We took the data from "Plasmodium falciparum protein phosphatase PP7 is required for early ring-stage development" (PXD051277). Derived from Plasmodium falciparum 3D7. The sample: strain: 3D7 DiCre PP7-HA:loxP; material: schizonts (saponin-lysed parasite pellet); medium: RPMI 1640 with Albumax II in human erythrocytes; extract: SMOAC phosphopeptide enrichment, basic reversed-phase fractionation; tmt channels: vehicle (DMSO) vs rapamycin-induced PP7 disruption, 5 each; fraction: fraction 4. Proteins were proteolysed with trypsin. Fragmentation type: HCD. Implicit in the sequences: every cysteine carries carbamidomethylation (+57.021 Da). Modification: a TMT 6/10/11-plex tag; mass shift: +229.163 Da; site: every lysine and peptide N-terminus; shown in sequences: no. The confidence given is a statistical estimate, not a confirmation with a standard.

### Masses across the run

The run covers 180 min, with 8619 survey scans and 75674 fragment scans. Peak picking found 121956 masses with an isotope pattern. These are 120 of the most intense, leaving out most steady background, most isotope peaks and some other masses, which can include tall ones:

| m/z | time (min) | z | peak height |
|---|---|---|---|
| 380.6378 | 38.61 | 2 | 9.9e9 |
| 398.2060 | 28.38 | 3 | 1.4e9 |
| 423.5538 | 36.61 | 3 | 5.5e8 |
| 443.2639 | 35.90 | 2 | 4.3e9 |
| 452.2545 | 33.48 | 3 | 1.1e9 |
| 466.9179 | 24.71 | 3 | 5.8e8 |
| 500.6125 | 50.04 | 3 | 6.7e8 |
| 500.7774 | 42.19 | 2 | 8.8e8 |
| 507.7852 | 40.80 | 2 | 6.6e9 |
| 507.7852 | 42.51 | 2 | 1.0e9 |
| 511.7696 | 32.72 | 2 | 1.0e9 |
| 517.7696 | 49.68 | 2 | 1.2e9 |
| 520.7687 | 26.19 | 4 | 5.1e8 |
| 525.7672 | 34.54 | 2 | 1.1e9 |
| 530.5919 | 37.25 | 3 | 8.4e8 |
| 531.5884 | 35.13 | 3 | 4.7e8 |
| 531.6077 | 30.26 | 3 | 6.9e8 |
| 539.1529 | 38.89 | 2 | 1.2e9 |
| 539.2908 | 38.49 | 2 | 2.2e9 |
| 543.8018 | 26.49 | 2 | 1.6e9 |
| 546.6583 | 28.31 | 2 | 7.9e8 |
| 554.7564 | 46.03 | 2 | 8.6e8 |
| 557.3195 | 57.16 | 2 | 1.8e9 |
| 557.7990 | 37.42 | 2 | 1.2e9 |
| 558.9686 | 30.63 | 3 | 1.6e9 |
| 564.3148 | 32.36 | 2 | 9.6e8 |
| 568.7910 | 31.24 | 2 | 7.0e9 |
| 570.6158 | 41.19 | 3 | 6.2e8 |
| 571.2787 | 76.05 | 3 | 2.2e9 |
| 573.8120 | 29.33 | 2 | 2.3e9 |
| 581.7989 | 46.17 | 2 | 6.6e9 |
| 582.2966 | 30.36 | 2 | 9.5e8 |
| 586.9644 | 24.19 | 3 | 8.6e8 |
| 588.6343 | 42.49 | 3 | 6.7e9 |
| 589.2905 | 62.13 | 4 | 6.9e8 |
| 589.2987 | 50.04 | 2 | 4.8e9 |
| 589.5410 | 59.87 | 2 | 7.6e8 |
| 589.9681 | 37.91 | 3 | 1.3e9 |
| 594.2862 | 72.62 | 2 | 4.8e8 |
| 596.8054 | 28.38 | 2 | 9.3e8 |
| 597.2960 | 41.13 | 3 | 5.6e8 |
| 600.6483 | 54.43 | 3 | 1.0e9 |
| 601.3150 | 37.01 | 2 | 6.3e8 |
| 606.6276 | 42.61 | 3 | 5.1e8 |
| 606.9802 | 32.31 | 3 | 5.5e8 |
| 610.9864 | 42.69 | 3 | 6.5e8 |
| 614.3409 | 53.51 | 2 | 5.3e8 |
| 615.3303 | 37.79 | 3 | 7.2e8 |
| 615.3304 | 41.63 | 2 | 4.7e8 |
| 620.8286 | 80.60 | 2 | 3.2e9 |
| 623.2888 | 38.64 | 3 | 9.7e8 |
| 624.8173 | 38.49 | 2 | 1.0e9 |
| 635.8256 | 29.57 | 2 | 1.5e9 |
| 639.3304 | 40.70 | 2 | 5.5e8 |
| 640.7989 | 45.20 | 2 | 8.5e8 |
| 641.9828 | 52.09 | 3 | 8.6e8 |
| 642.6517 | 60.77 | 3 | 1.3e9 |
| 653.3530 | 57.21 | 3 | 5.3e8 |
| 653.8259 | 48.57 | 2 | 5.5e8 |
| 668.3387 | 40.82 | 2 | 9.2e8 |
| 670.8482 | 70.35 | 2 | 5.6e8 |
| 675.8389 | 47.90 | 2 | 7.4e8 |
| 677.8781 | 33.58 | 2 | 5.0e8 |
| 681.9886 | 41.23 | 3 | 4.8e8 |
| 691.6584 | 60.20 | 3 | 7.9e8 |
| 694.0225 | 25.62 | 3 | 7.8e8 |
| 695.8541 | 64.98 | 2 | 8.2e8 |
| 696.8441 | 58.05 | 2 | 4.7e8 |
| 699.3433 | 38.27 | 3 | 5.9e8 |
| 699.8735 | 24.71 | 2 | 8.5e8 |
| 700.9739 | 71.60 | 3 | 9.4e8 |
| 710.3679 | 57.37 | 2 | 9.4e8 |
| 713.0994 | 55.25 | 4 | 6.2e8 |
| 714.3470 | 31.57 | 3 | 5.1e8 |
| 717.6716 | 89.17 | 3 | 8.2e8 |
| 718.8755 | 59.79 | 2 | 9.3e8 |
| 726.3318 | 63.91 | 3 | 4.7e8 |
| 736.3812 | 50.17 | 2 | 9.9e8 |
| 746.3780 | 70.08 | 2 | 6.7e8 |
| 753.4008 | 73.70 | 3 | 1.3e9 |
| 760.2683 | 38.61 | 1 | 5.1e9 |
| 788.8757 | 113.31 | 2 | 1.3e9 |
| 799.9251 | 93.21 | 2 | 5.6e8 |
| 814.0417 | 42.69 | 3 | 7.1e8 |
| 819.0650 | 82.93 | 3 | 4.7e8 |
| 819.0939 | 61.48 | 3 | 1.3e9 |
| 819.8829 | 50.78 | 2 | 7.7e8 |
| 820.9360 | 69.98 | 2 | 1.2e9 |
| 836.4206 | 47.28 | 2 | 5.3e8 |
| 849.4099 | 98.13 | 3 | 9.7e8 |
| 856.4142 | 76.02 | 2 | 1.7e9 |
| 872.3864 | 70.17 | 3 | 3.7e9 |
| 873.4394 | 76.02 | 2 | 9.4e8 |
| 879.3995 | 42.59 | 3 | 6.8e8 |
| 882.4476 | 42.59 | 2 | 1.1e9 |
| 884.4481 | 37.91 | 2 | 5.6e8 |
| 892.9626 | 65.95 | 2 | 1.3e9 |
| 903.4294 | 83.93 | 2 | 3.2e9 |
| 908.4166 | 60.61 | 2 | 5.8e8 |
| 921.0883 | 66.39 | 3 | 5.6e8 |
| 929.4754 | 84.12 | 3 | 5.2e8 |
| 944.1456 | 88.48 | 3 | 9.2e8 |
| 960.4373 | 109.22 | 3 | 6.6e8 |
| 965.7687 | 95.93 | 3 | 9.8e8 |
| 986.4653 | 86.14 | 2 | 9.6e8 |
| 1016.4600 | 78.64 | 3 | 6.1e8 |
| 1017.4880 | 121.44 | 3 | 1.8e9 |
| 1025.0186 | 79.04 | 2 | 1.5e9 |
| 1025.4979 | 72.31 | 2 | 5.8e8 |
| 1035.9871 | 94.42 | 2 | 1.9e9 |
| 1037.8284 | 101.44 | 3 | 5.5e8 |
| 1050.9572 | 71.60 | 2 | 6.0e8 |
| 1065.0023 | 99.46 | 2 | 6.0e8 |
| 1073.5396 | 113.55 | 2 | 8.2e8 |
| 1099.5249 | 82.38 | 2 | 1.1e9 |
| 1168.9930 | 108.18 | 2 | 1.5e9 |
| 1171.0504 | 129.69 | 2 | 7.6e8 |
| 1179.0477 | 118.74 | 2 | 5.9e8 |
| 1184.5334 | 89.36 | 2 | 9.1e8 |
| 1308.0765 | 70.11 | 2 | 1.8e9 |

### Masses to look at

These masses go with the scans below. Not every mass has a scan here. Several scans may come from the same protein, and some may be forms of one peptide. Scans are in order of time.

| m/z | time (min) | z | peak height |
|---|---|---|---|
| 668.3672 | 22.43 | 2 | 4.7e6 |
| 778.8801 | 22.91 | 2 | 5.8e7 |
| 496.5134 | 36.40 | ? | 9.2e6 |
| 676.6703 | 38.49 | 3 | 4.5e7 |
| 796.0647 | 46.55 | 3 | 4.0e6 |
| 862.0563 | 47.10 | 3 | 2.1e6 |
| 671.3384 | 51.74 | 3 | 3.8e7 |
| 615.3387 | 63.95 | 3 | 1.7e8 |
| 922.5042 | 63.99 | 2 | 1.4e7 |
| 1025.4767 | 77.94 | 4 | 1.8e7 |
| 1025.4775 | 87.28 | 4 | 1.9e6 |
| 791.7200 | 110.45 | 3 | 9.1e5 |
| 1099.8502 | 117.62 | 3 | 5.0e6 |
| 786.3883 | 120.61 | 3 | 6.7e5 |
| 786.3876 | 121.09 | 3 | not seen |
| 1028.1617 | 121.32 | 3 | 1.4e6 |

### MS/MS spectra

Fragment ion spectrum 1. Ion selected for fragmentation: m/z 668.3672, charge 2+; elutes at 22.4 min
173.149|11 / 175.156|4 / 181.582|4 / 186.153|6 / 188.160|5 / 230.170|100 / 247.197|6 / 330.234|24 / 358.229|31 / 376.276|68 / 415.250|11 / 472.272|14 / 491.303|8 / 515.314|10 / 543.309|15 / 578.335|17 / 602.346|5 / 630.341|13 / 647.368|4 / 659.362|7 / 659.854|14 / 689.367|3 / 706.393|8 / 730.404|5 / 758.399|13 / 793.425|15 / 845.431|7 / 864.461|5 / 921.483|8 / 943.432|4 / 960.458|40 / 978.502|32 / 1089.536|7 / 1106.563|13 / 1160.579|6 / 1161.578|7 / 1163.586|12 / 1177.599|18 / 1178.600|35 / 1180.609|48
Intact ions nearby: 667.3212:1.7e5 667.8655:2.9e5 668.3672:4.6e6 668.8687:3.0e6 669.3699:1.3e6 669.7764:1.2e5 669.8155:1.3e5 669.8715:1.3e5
Interpretation: GGAAGSSGADK (55%) or GGAGASSGADK (35%)
Protein: EMP1 protein (A0A5P1A1G8), if the peptide is right
Assigned peaks (best match): 230.170 whole tag; 376.276 y1; 415.250 b3; 491.303 y2; 515.314 a5; 543.309 b5; 602.346 a6; 630.341 b6; 659.362 precursor-H2O++; 659.854 precursor-NH3++; 689.367 y5-NH3; 706.393 y5; 793.425 y6; 845.431 b9; 921.483 y8; 960.458 b10

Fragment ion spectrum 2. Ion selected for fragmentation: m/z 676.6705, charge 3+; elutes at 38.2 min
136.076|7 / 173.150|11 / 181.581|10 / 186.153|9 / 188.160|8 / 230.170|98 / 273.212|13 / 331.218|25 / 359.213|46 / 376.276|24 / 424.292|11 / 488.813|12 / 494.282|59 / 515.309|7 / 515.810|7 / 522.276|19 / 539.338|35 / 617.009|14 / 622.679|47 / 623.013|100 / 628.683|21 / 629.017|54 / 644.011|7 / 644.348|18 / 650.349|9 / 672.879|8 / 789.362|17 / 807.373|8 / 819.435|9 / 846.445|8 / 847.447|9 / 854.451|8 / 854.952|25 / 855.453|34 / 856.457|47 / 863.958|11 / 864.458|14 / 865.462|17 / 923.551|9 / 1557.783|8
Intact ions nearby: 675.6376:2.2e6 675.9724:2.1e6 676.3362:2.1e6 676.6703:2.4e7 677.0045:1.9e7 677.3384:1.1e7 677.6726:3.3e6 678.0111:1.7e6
Interpretation: EYM(ox)S(ph)DTENKK (95%)
Protein: F-box domain-containing protein (PF3D7_0619700, C6KT37)
Assigned peaks: 136.076 imm. Y; 230.170 whole tag; 331.218 a1; 359.213 b1; 376.276 y1; 424.292 y3++; 488.813 y4++; 494.282 a2; 522.276 b2; 539.338 y5++; 644.011 precursor-H3PO4+++

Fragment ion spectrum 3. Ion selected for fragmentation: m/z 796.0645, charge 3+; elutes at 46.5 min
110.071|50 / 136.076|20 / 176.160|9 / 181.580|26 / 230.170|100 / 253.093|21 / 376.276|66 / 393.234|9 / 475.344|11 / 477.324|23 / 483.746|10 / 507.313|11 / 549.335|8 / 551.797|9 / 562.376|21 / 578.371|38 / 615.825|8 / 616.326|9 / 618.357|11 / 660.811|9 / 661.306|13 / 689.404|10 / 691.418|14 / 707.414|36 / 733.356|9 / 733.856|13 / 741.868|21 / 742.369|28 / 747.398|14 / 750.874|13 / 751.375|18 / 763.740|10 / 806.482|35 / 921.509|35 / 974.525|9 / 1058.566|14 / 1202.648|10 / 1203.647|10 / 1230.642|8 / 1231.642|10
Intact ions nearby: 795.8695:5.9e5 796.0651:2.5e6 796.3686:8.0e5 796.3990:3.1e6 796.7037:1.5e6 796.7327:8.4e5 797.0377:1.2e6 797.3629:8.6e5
Interpretation: YRS(ph)ELNQQHDVETTK (99%)
Protein: 40S ribosomal protein S6 (PF3D7_1342000, Q8IDR9)
Assigned peaks: 110.071 imm. H; 136.076 imm. Y; 230.170 whole tag; 253.093 HD internal; 376.276 y1; 393.234 b1; 477.324 y2; 549.335 b2; 551.797 b7-H3PO4++; 578.371 y3; 615.825 b8-H3PO4++; 616.326 b8-H3PO4++ M+1; 618.357 b3-H3PO4; 689.404 y4-H2O; 707.414 y4; 741.868 b10-H3PO4++; 742.369 b10-H3PO4++ M+1; 747.398 b4-H3PO4; 806.482 y5; 921.509 y6; 974.525 b6-H3PO4; 1058.566 y7; 1230.642 b8-H3PO4; 1231.642 b8-H3PO4 M+1

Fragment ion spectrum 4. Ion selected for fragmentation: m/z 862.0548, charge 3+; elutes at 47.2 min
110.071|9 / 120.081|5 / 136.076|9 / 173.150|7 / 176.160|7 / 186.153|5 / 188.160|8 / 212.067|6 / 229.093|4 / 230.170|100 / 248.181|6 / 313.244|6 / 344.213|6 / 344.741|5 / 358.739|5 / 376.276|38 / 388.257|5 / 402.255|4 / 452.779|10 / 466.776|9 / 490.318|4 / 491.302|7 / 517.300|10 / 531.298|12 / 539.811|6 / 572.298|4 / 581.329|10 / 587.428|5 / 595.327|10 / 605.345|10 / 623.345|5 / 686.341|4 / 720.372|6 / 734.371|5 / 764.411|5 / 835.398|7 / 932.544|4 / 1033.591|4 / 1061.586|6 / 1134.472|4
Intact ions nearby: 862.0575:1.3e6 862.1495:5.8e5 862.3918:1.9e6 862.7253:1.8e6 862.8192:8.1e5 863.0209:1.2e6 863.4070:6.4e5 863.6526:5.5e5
Interpretation: KESEEQYDS(ph)DDDNDK (95%)
Protein: Uncharacterized protein PF3D7_1409200 (PF14_0089, Q8IM04)
Assigned peaks: 136.076 imm. Y; 230.170 whole tag; 358.739 b2++; 376.276 y1; 402.255 b3++; 466.776 b4++; 491.302 y2; 531.298 b5++; 587.428 b1; 595.327 b6++; 605.345 y3; 720.372 y4; 734.371 b8++; 835.398 y5; 932.544 b4; 1033.591 a5; 1061.586 b5; 1134.472 y8-H3PO4

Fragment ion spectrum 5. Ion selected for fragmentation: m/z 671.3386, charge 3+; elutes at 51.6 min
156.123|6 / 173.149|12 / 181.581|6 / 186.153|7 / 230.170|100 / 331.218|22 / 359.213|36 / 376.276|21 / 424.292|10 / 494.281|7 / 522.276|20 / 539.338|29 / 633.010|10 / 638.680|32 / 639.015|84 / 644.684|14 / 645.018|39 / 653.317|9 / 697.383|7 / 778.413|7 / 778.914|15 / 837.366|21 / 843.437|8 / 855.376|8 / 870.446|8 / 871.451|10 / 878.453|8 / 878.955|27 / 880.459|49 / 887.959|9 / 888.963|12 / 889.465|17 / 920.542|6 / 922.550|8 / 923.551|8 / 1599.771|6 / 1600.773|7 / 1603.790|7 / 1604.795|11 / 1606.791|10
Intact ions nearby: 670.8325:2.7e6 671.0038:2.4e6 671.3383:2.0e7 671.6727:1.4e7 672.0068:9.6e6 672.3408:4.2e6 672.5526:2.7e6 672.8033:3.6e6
Compared with scan 2, this peptide measures about 16.00 Da lighter. Shared peaks include that scan's b1, b2, y1, y3++ and y5++.
Interpretation: EYMS(ph)DTENKK (85%) or EYMSDT(ph)ENKK (15%)
Protein: F-box domain-containing protein (PF3D7_0619700, C6KT37)
Assigned peaks (best match): 230.170 whole tag; 331.218 a1; 359.213 b1; 376.276 y1; 424.292 y3++; 494.281 a2; 522.276 b2; 539.338 y5++; 638.680 precursor-H3PO4+++; 653.317 b3; 778.413 y9-H3PO4++; 837.366 b5-H3PO4

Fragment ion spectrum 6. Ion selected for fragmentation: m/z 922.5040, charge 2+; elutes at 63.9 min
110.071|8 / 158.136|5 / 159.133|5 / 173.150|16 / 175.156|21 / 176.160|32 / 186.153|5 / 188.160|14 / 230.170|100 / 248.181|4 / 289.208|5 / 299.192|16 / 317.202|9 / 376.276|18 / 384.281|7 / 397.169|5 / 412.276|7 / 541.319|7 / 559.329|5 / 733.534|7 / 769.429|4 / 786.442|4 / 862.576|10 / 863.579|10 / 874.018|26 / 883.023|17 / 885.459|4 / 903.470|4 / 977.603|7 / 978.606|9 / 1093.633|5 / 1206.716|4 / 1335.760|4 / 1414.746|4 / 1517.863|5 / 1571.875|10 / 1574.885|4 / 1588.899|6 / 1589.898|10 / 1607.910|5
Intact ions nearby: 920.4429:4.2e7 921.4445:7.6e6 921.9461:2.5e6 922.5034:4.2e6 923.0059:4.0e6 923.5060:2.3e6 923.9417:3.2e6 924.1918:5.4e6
Interpretation: S(ph)IEIDDEKK (90%)
Protein: 40S ribosomal protein S6 (PF3D7_1342000, Q8IDR9)
Assigned peaks: 230.170 whole tag; 376.276 y1; 397.169 b1; 412.276 b2-H3PO4; 541.319 b3-H3PO4; 733.534 y2; 769.429 b5-H3PO4; 862.576 y3; 863.579 y3 M+1; 977.603 y4

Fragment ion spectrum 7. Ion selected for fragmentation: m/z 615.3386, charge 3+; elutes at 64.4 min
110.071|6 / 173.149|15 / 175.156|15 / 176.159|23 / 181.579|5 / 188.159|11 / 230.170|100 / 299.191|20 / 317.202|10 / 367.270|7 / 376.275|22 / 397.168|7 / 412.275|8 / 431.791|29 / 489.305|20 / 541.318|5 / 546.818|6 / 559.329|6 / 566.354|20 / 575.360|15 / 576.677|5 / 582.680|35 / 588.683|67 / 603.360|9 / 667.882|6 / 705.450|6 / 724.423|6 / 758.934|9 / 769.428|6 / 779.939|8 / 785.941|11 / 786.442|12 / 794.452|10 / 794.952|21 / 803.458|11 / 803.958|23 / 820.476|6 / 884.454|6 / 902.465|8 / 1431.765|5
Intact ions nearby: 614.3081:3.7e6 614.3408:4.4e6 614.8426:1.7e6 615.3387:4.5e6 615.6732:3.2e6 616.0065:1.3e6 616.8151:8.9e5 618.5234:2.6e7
Interpretation: S(ph)IEIDDEKK (99%)
Protein: 40S ribosomal protein S6 (PF3D7_1342000, Q8IDR9)
Assigned peaks: 230.170 whole tag; 367.270 y2++; 376.275 y1; 397.168 b1; 412.275 b2-H3PO4; 431.791 y3++; 489.305 y4++; 541.318 b3-H3PO4; 546.818 y5++; 582.680 precursor-H3PO4+++; 603.360 y6++; 667.882 y7++; 724.423 y8++; 769.428 b5-H3PO4; 884.454 b6-H3PO4

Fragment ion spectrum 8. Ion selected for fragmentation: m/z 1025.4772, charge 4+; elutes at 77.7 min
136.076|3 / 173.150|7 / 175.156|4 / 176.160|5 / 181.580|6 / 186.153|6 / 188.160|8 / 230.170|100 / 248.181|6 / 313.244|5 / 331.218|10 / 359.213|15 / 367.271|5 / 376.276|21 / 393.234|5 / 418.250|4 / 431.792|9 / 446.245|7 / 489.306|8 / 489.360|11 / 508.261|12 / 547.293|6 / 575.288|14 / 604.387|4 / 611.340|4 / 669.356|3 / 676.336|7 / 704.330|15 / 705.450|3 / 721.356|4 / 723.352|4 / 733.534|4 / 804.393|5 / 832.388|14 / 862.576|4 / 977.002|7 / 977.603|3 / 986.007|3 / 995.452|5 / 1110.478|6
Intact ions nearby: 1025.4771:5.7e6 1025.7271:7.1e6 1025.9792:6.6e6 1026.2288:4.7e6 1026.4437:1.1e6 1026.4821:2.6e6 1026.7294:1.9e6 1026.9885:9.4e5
Interpretation: ESEEQYDS(ph)DDDNDKLVLNDDEDDEKK (90%)
Protein: Uncharacterized protein PF3D7_1409200 (PF14_0089, Q8IM04)
Assigned peaks: 136.076 imm. Y; 230.170 whole tag; 331.218 a1; 359.213 b1; 367.271 y2++; 376.276 y1; 418.250 a2; 431.792 y3++; 446.245 b2; 489.306 y4++; 547.293 a3; 575.288 b3; 611.340 y6++; 676.336 a4; 704.330 b4; 733.534 y2; 804.393 a5; 832.388 b5; 862.576 y3; 977.603 y4; 995.452 b6; 1110.478 b7

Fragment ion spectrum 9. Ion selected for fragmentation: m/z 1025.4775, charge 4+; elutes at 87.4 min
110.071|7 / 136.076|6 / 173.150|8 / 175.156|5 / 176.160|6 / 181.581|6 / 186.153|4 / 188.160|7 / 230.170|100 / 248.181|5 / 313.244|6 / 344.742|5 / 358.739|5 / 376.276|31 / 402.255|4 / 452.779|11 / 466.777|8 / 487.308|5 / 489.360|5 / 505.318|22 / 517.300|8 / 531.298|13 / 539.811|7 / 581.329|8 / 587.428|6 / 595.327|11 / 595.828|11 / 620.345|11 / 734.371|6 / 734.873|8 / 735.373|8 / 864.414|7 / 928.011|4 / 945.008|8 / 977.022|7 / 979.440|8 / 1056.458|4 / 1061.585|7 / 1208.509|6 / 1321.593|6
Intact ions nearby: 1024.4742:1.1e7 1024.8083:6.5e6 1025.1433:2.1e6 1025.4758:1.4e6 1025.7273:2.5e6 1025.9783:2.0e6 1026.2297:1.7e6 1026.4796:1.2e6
Relative to scan 4, this peptide measures about 1514.74 Da heavier. Recurring here: that scan's b2++, b3++, b4++, b5, b5++, b6++, b8++ and y1.
Interpretation: KESEEQYDS(ph)DDDNDKLVLNDDEDDEK (80%) or KESEEQY(ph)DSDDDNDKLVLNDDEDDEK (15%)
Protein: Uncharacterized protein PF3D7_1409200 (PF14_0089, Q8IM04)
Assigned peaks (best match): 136.076 imm. Y; 230.170 whole tag; 358.739 b2++; 376.276 y1; 402.255 b3++; 466.777 b4++; 487.308 y2-H2O; 505.318 y2; 531.298 b5++; 587.428 b1; 595.327 b6++; 595.828 b6++ M+1; 620.345 y3; 734.371 b8++; 734.873 b8++ M+1; 735.373 y4; 864.414 y5; 979.440 y6; 1056.458 y22+++; 1061.585 b5; 1208.509 y8; 1321.593 y9

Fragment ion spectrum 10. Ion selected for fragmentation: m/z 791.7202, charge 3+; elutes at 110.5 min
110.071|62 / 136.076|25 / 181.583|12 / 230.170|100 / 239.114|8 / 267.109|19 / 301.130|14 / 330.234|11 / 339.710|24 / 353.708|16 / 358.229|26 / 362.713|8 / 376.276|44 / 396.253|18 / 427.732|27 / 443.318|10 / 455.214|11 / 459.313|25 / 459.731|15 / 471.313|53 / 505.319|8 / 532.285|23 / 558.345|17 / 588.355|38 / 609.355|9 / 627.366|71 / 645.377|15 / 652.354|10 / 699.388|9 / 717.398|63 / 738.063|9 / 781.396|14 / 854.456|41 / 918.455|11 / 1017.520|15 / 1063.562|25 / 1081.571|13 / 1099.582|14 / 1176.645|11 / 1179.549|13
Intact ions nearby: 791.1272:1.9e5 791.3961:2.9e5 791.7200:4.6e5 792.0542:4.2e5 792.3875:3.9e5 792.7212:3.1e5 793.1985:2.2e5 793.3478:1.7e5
Interpretation: GALSS(ph)PLEDLYHEEM(ox)K (90%) or GALSSPLEDLY(ph)HEEM(ox)K (5%)
Protein: Falcilysin (FLN, Q76NL8)
Assigned peaks (best match): 110.071 imm. H; 136.076 imm. Y; 230.170 whole tag; 239.114 HE-CO internal; 267.109 HE internal; 301.130 YH internal; 330.234 a2; 358.229 b2; 376.276 y1; 427.732 y5-CH4SO++; 443.318 a3; 455.214 PLED internal; 459.313 y2-CH4SO; 459.731 y5++; 471.313 b3; 558.345 b4; 588.355 y3-CH4SO; 627.366 b5-H3PO4; 652.354 y3; 717.398 y4-CH4SO; 781.396 y4; 854.456 y5-CH4SO; 918.455 y5; 1017.520 y6-CH4SO; 1081.571 b9-H3PO4; 1179.549 b9

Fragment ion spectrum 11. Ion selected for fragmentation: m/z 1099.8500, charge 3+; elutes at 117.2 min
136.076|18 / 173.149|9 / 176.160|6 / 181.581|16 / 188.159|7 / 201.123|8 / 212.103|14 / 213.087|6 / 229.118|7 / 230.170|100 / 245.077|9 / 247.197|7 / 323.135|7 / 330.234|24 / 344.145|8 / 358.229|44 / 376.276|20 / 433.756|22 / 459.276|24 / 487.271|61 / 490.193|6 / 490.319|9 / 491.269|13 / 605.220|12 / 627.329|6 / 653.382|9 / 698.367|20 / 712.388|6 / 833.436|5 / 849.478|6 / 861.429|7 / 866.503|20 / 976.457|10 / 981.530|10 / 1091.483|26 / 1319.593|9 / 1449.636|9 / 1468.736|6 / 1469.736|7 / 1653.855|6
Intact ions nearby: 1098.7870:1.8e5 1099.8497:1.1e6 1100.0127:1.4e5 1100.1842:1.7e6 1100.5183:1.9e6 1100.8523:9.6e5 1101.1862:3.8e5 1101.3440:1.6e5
Interpretation: QEPNYDDIDEVALFS(ph)GVDDGRYNK (99%)
Protein: Uncharacterized protein (PF3D7_0220200, Q7KWI7)
Assigned peaks: 136.076 imm. Y; 201.123 DI-CO internal; 212.103 PN internal; 229.118 DI internal; 230.170 whole tag; 245.077 DE internal; 330.234 a1; 344.145 DDI internal; 358.229 b1; 376.276 y1; 433.756 y5++; 459.276 a2; 487.271 b2; 490.193 PNYD internal; 490.319 y2; 491.269 y6++; 605.220 PNYDD internal; 653.382 y3; 698.367 b4; 833.436 a5; 849.478 y5-NH3; 861.429 b5; 866.503 y5; 976.457 b6; 981.530 y6; 1091.483 b7; 1319.593 b9; 1468.736 y11-H3PO4; 1469.736 y11-H3PO4 M+1

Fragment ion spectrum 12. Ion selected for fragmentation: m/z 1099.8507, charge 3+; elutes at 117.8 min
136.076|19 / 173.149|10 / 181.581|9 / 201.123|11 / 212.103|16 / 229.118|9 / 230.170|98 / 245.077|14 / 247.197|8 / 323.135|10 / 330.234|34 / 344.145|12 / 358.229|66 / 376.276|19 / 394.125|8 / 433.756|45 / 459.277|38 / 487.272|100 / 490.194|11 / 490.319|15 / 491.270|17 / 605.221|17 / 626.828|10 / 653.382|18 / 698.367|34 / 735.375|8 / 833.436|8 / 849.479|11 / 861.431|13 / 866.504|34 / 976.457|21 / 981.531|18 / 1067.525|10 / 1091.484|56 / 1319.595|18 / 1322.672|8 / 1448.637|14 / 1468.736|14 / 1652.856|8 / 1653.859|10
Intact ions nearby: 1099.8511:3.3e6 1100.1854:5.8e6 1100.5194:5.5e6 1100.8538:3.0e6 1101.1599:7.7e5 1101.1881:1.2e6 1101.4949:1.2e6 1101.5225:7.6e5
Same precursor as scan 11. Shared peaks include that scan's b9, y1, y2, y3, y5, y5++, y6 and y6++.
Interpretation: QEPNYDDIDEVALFS(ph)GVDDGRYNK (99%)
Protein: Uncharacterized protein (PF3D7_0220200, Q7KWI7)
Assigned peaks: 136.076 imm. Y; 201.123 DI-CO internal; 212.103 PN internal; 229.118 DI internal; 230.170 whole tag; 245.077 DE internal; 330.234 a1; 344.145 DDI internal; 358.229 b1; 376.276 y1; 394.125 YDD internal; 433.756 y5++; 459.277 a2; 487.272 b2; 490.194 PNYD internal; 490.319 y2; 491.270 y6++; 605.221 PNYDD internal; 626.828 y9++; 653.382 y3; 698.367 b4; 833.436 a5; 849.479 y5-NH3; 861.431 b5; 866.504 y5; 976.457 b6; 981.531 y6; 1091.484 b7; 1319.595 b9; 1448.637 b10; 1468.736 y11-H3PO4; 1652.856 y13-H3PO4; 1653.859 y13-H3PO4 M+1

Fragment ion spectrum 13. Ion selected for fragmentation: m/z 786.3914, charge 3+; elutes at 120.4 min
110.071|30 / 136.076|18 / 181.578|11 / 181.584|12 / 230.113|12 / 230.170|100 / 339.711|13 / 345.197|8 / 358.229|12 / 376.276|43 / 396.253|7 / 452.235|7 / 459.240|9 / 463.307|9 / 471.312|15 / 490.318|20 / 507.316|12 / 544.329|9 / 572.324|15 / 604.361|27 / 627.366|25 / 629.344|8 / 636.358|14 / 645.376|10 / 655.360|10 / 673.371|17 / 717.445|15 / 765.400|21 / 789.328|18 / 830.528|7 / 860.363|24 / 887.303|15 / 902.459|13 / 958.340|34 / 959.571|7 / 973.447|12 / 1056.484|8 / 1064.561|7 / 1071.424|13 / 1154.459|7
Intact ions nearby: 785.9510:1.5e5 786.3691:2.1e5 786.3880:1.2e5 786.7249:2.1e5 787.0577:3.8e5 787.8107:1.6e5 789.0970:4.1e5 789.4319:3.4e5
Interpretation: GALSSPLEDLY(ph)HEEMK (45%) or GALSS(ph)PLEDLYHEEMK (45%) or GALS(ph)SPLEDLYHEEMK (10%)
Protein: Falcilysin (FLN, Q76NL8)
Assigned peaks (best match): 110.071 imm. H; 136.076 imm. Y; 230.170 whole tag; 358.229 b2; 376.276 y1; 471.312 b3; 507.316 y2; 627.366 b5-H2O; 636.358 y3; 645.376 b5; 765.400 y4; 902.459 y5

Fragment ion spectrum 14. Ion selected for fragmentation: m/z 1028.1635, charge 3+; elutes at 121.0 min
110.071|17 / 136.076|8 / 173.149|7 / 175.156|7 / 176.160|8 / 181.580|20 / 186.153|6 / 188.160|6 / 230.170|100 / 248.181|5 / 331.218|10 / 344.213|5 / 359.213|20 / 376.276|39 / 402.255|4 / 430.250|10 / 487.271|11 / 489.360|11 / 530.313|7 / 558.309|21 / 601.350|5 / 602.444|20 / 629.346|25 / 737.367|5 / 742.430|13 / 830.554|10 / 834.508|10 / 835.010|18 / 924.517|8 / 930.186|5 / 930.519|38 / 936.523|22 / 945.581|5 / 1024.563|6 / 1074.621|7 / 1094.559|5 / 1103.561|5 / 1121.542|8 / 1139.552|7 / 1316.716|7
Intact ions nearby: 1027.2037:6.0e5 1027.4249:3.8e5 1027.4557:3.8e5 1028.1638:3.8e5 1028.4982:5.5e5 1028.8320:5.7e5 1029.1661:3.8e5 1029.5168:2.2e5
Interpretation: EAGAALS(ph)S(ph)GS(ph)DHVKEDIDILK (95%)
Protein: C2H2-type domain-containing protein (PF3D7_0403400, C0H487)
Assigned peaks: 110.071 imm. H; 230.170 whole tag; 331.218 a1; 359.213 b1; 376.276 y1; 402.255 a2; 430.250 b2; 487.271 b3; 489.360 y2; 530.313 a4; 558.309 b4; 601.350 a5; 602.444 y3; 629.346 b5; 742.430 b6; 830.554 y5; 834.508 y10++; 835.010 y10++ M+1; 945.581 y6; 1074.621 y7

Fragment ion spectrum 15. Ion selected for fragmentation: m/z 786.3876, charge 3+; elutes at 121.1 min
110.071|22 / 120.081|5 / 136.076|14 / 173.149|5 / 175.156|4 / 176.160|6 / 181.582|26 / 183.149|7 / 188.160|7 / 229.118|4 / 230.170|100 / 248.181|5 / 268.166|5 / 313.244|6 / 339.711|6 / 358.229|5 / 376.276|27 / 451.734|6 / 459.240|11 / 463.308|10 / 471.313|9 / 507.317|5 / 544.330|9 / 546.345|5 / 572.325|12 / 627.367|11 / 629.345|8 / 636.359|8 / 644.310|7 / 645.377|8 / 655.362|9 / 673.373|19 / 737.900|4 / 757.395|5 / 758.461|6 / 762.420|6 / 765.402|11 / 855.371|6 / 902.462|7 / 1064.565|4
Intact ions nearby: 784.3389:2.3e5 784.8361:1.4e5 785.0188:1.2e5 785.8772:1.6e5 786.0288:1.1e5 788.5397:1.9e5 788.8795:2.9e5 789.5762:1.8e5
Relative to scan 10, this peptide measures about 16.00 Da lighter. Shared peaks include that scan's b2, b3 and y1. Shifted by that mass, divided by the ion's charge: scan 10's y3 to 636.359, y4 to 765.402, y5 to 902.462, y5++ to 451.734.
Interpretation: GALSSPLEDLY(ph)HEEMK (55%) or GALSS(ph)PLEDLYHEEMK (35%) or GALS(ph)SPLEDLYHEEMK (10%)
Protein: Falcilysin (FLN, Q76NL8)
Assigned peaks (best match): 110.071 imm. H; 136.076 imm. Y; 230.170 whole tag; 358.229 b2; 376.276 y1; 451.734 y5++; 471.313 b3; 507.317 y2; 627.367 b5-H2O; 636.359 y3; 645.377 b5; 765.402 y4; 902.462 y5

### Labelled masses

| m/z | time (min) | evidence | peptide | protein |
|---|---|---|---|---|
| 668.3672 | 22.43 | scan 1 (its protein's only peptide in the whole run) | GGAAGSSGADK (uncertain) | EMP1 protein (A0A5P1A1G8), if the peptide is right (rests on one peptide) |
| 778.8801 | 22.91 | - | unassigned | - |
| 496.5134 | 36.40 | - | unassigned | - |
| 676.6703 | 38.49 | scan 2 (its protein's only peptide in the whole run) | EYM(ox)S(ph)DTENKK | F-box domain-containing protein (C6KT37) (rests on one peptide) |
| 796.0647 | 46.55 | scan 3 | YRS(ph)ELNQQHDVETTK | 40S ribosomal protein S6 (Q8IDR9) |
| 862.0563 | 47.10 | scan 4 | KESEEQYDS(ph)DDDNDK | PF14_0089 |
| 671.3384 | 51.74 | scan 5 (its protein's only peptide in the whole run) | EYMS(ph)DTENKK (site uncertain) | F-box domain-containing protein (C6KT37) (rests on one peptide) |
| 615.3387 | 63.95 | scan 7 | S(ph)IEIDDEKK | 40S ribosomal protein S6 (Q8IDR9) |
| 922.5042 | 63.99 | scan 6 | S(ph)IEIDDEKK | 40S ribosomal protein S6 (Q8IDR9) |
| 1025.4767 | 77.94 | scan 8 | ESEEQYDS(ph)DDDNDKLVLNDDEDDEKK | PF14_0089 |
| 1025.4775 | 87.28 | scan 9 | KESEEQYDS(ph)DDDNDKLVLNDDEDDEK (site uncertain) | PF14_0089 |
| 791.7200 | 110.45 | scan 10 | GALSS(ph)PLEDLYHEEM(ox)K (site uncertain) | FLN |
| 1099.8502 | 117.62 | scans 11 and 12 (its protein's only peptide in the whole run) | QEPNYDDIDEVALFS(ph)GVDDGRYNK | Uncharacterized protein (Q7KWI7) (rests on one peptide) |
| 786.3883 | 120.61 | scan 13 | GALSSPLEDLY(ph)HEEMK (site uncertain) | FLN |
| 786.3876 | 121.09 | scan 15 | GALSSPLEDLY(ph)HEEMK (site uncertain) | FLN |
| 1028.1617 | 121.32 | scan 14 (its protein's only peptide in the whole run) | EAGAALS(ph)S(ph)GS(ph)DHVKEDIDILK | C2H2-type domain-containing protein (C0H487) (rests on one peptide) |

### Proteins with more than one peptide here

- Scans 3, 6 and 7: 2 peptides of 40S ribosomal protein S6 (PF3D7_1342000, Q8IDR9). These scans cover residues 15-23 and 215-229 of its 306 residues.
- Scans 4, 8 and 9: 3 peptides of Uncharacterized protein PF3D7_1409200 (PF14_0089, Q8IM04). These scans cover residues 71-97 of its 198 residues.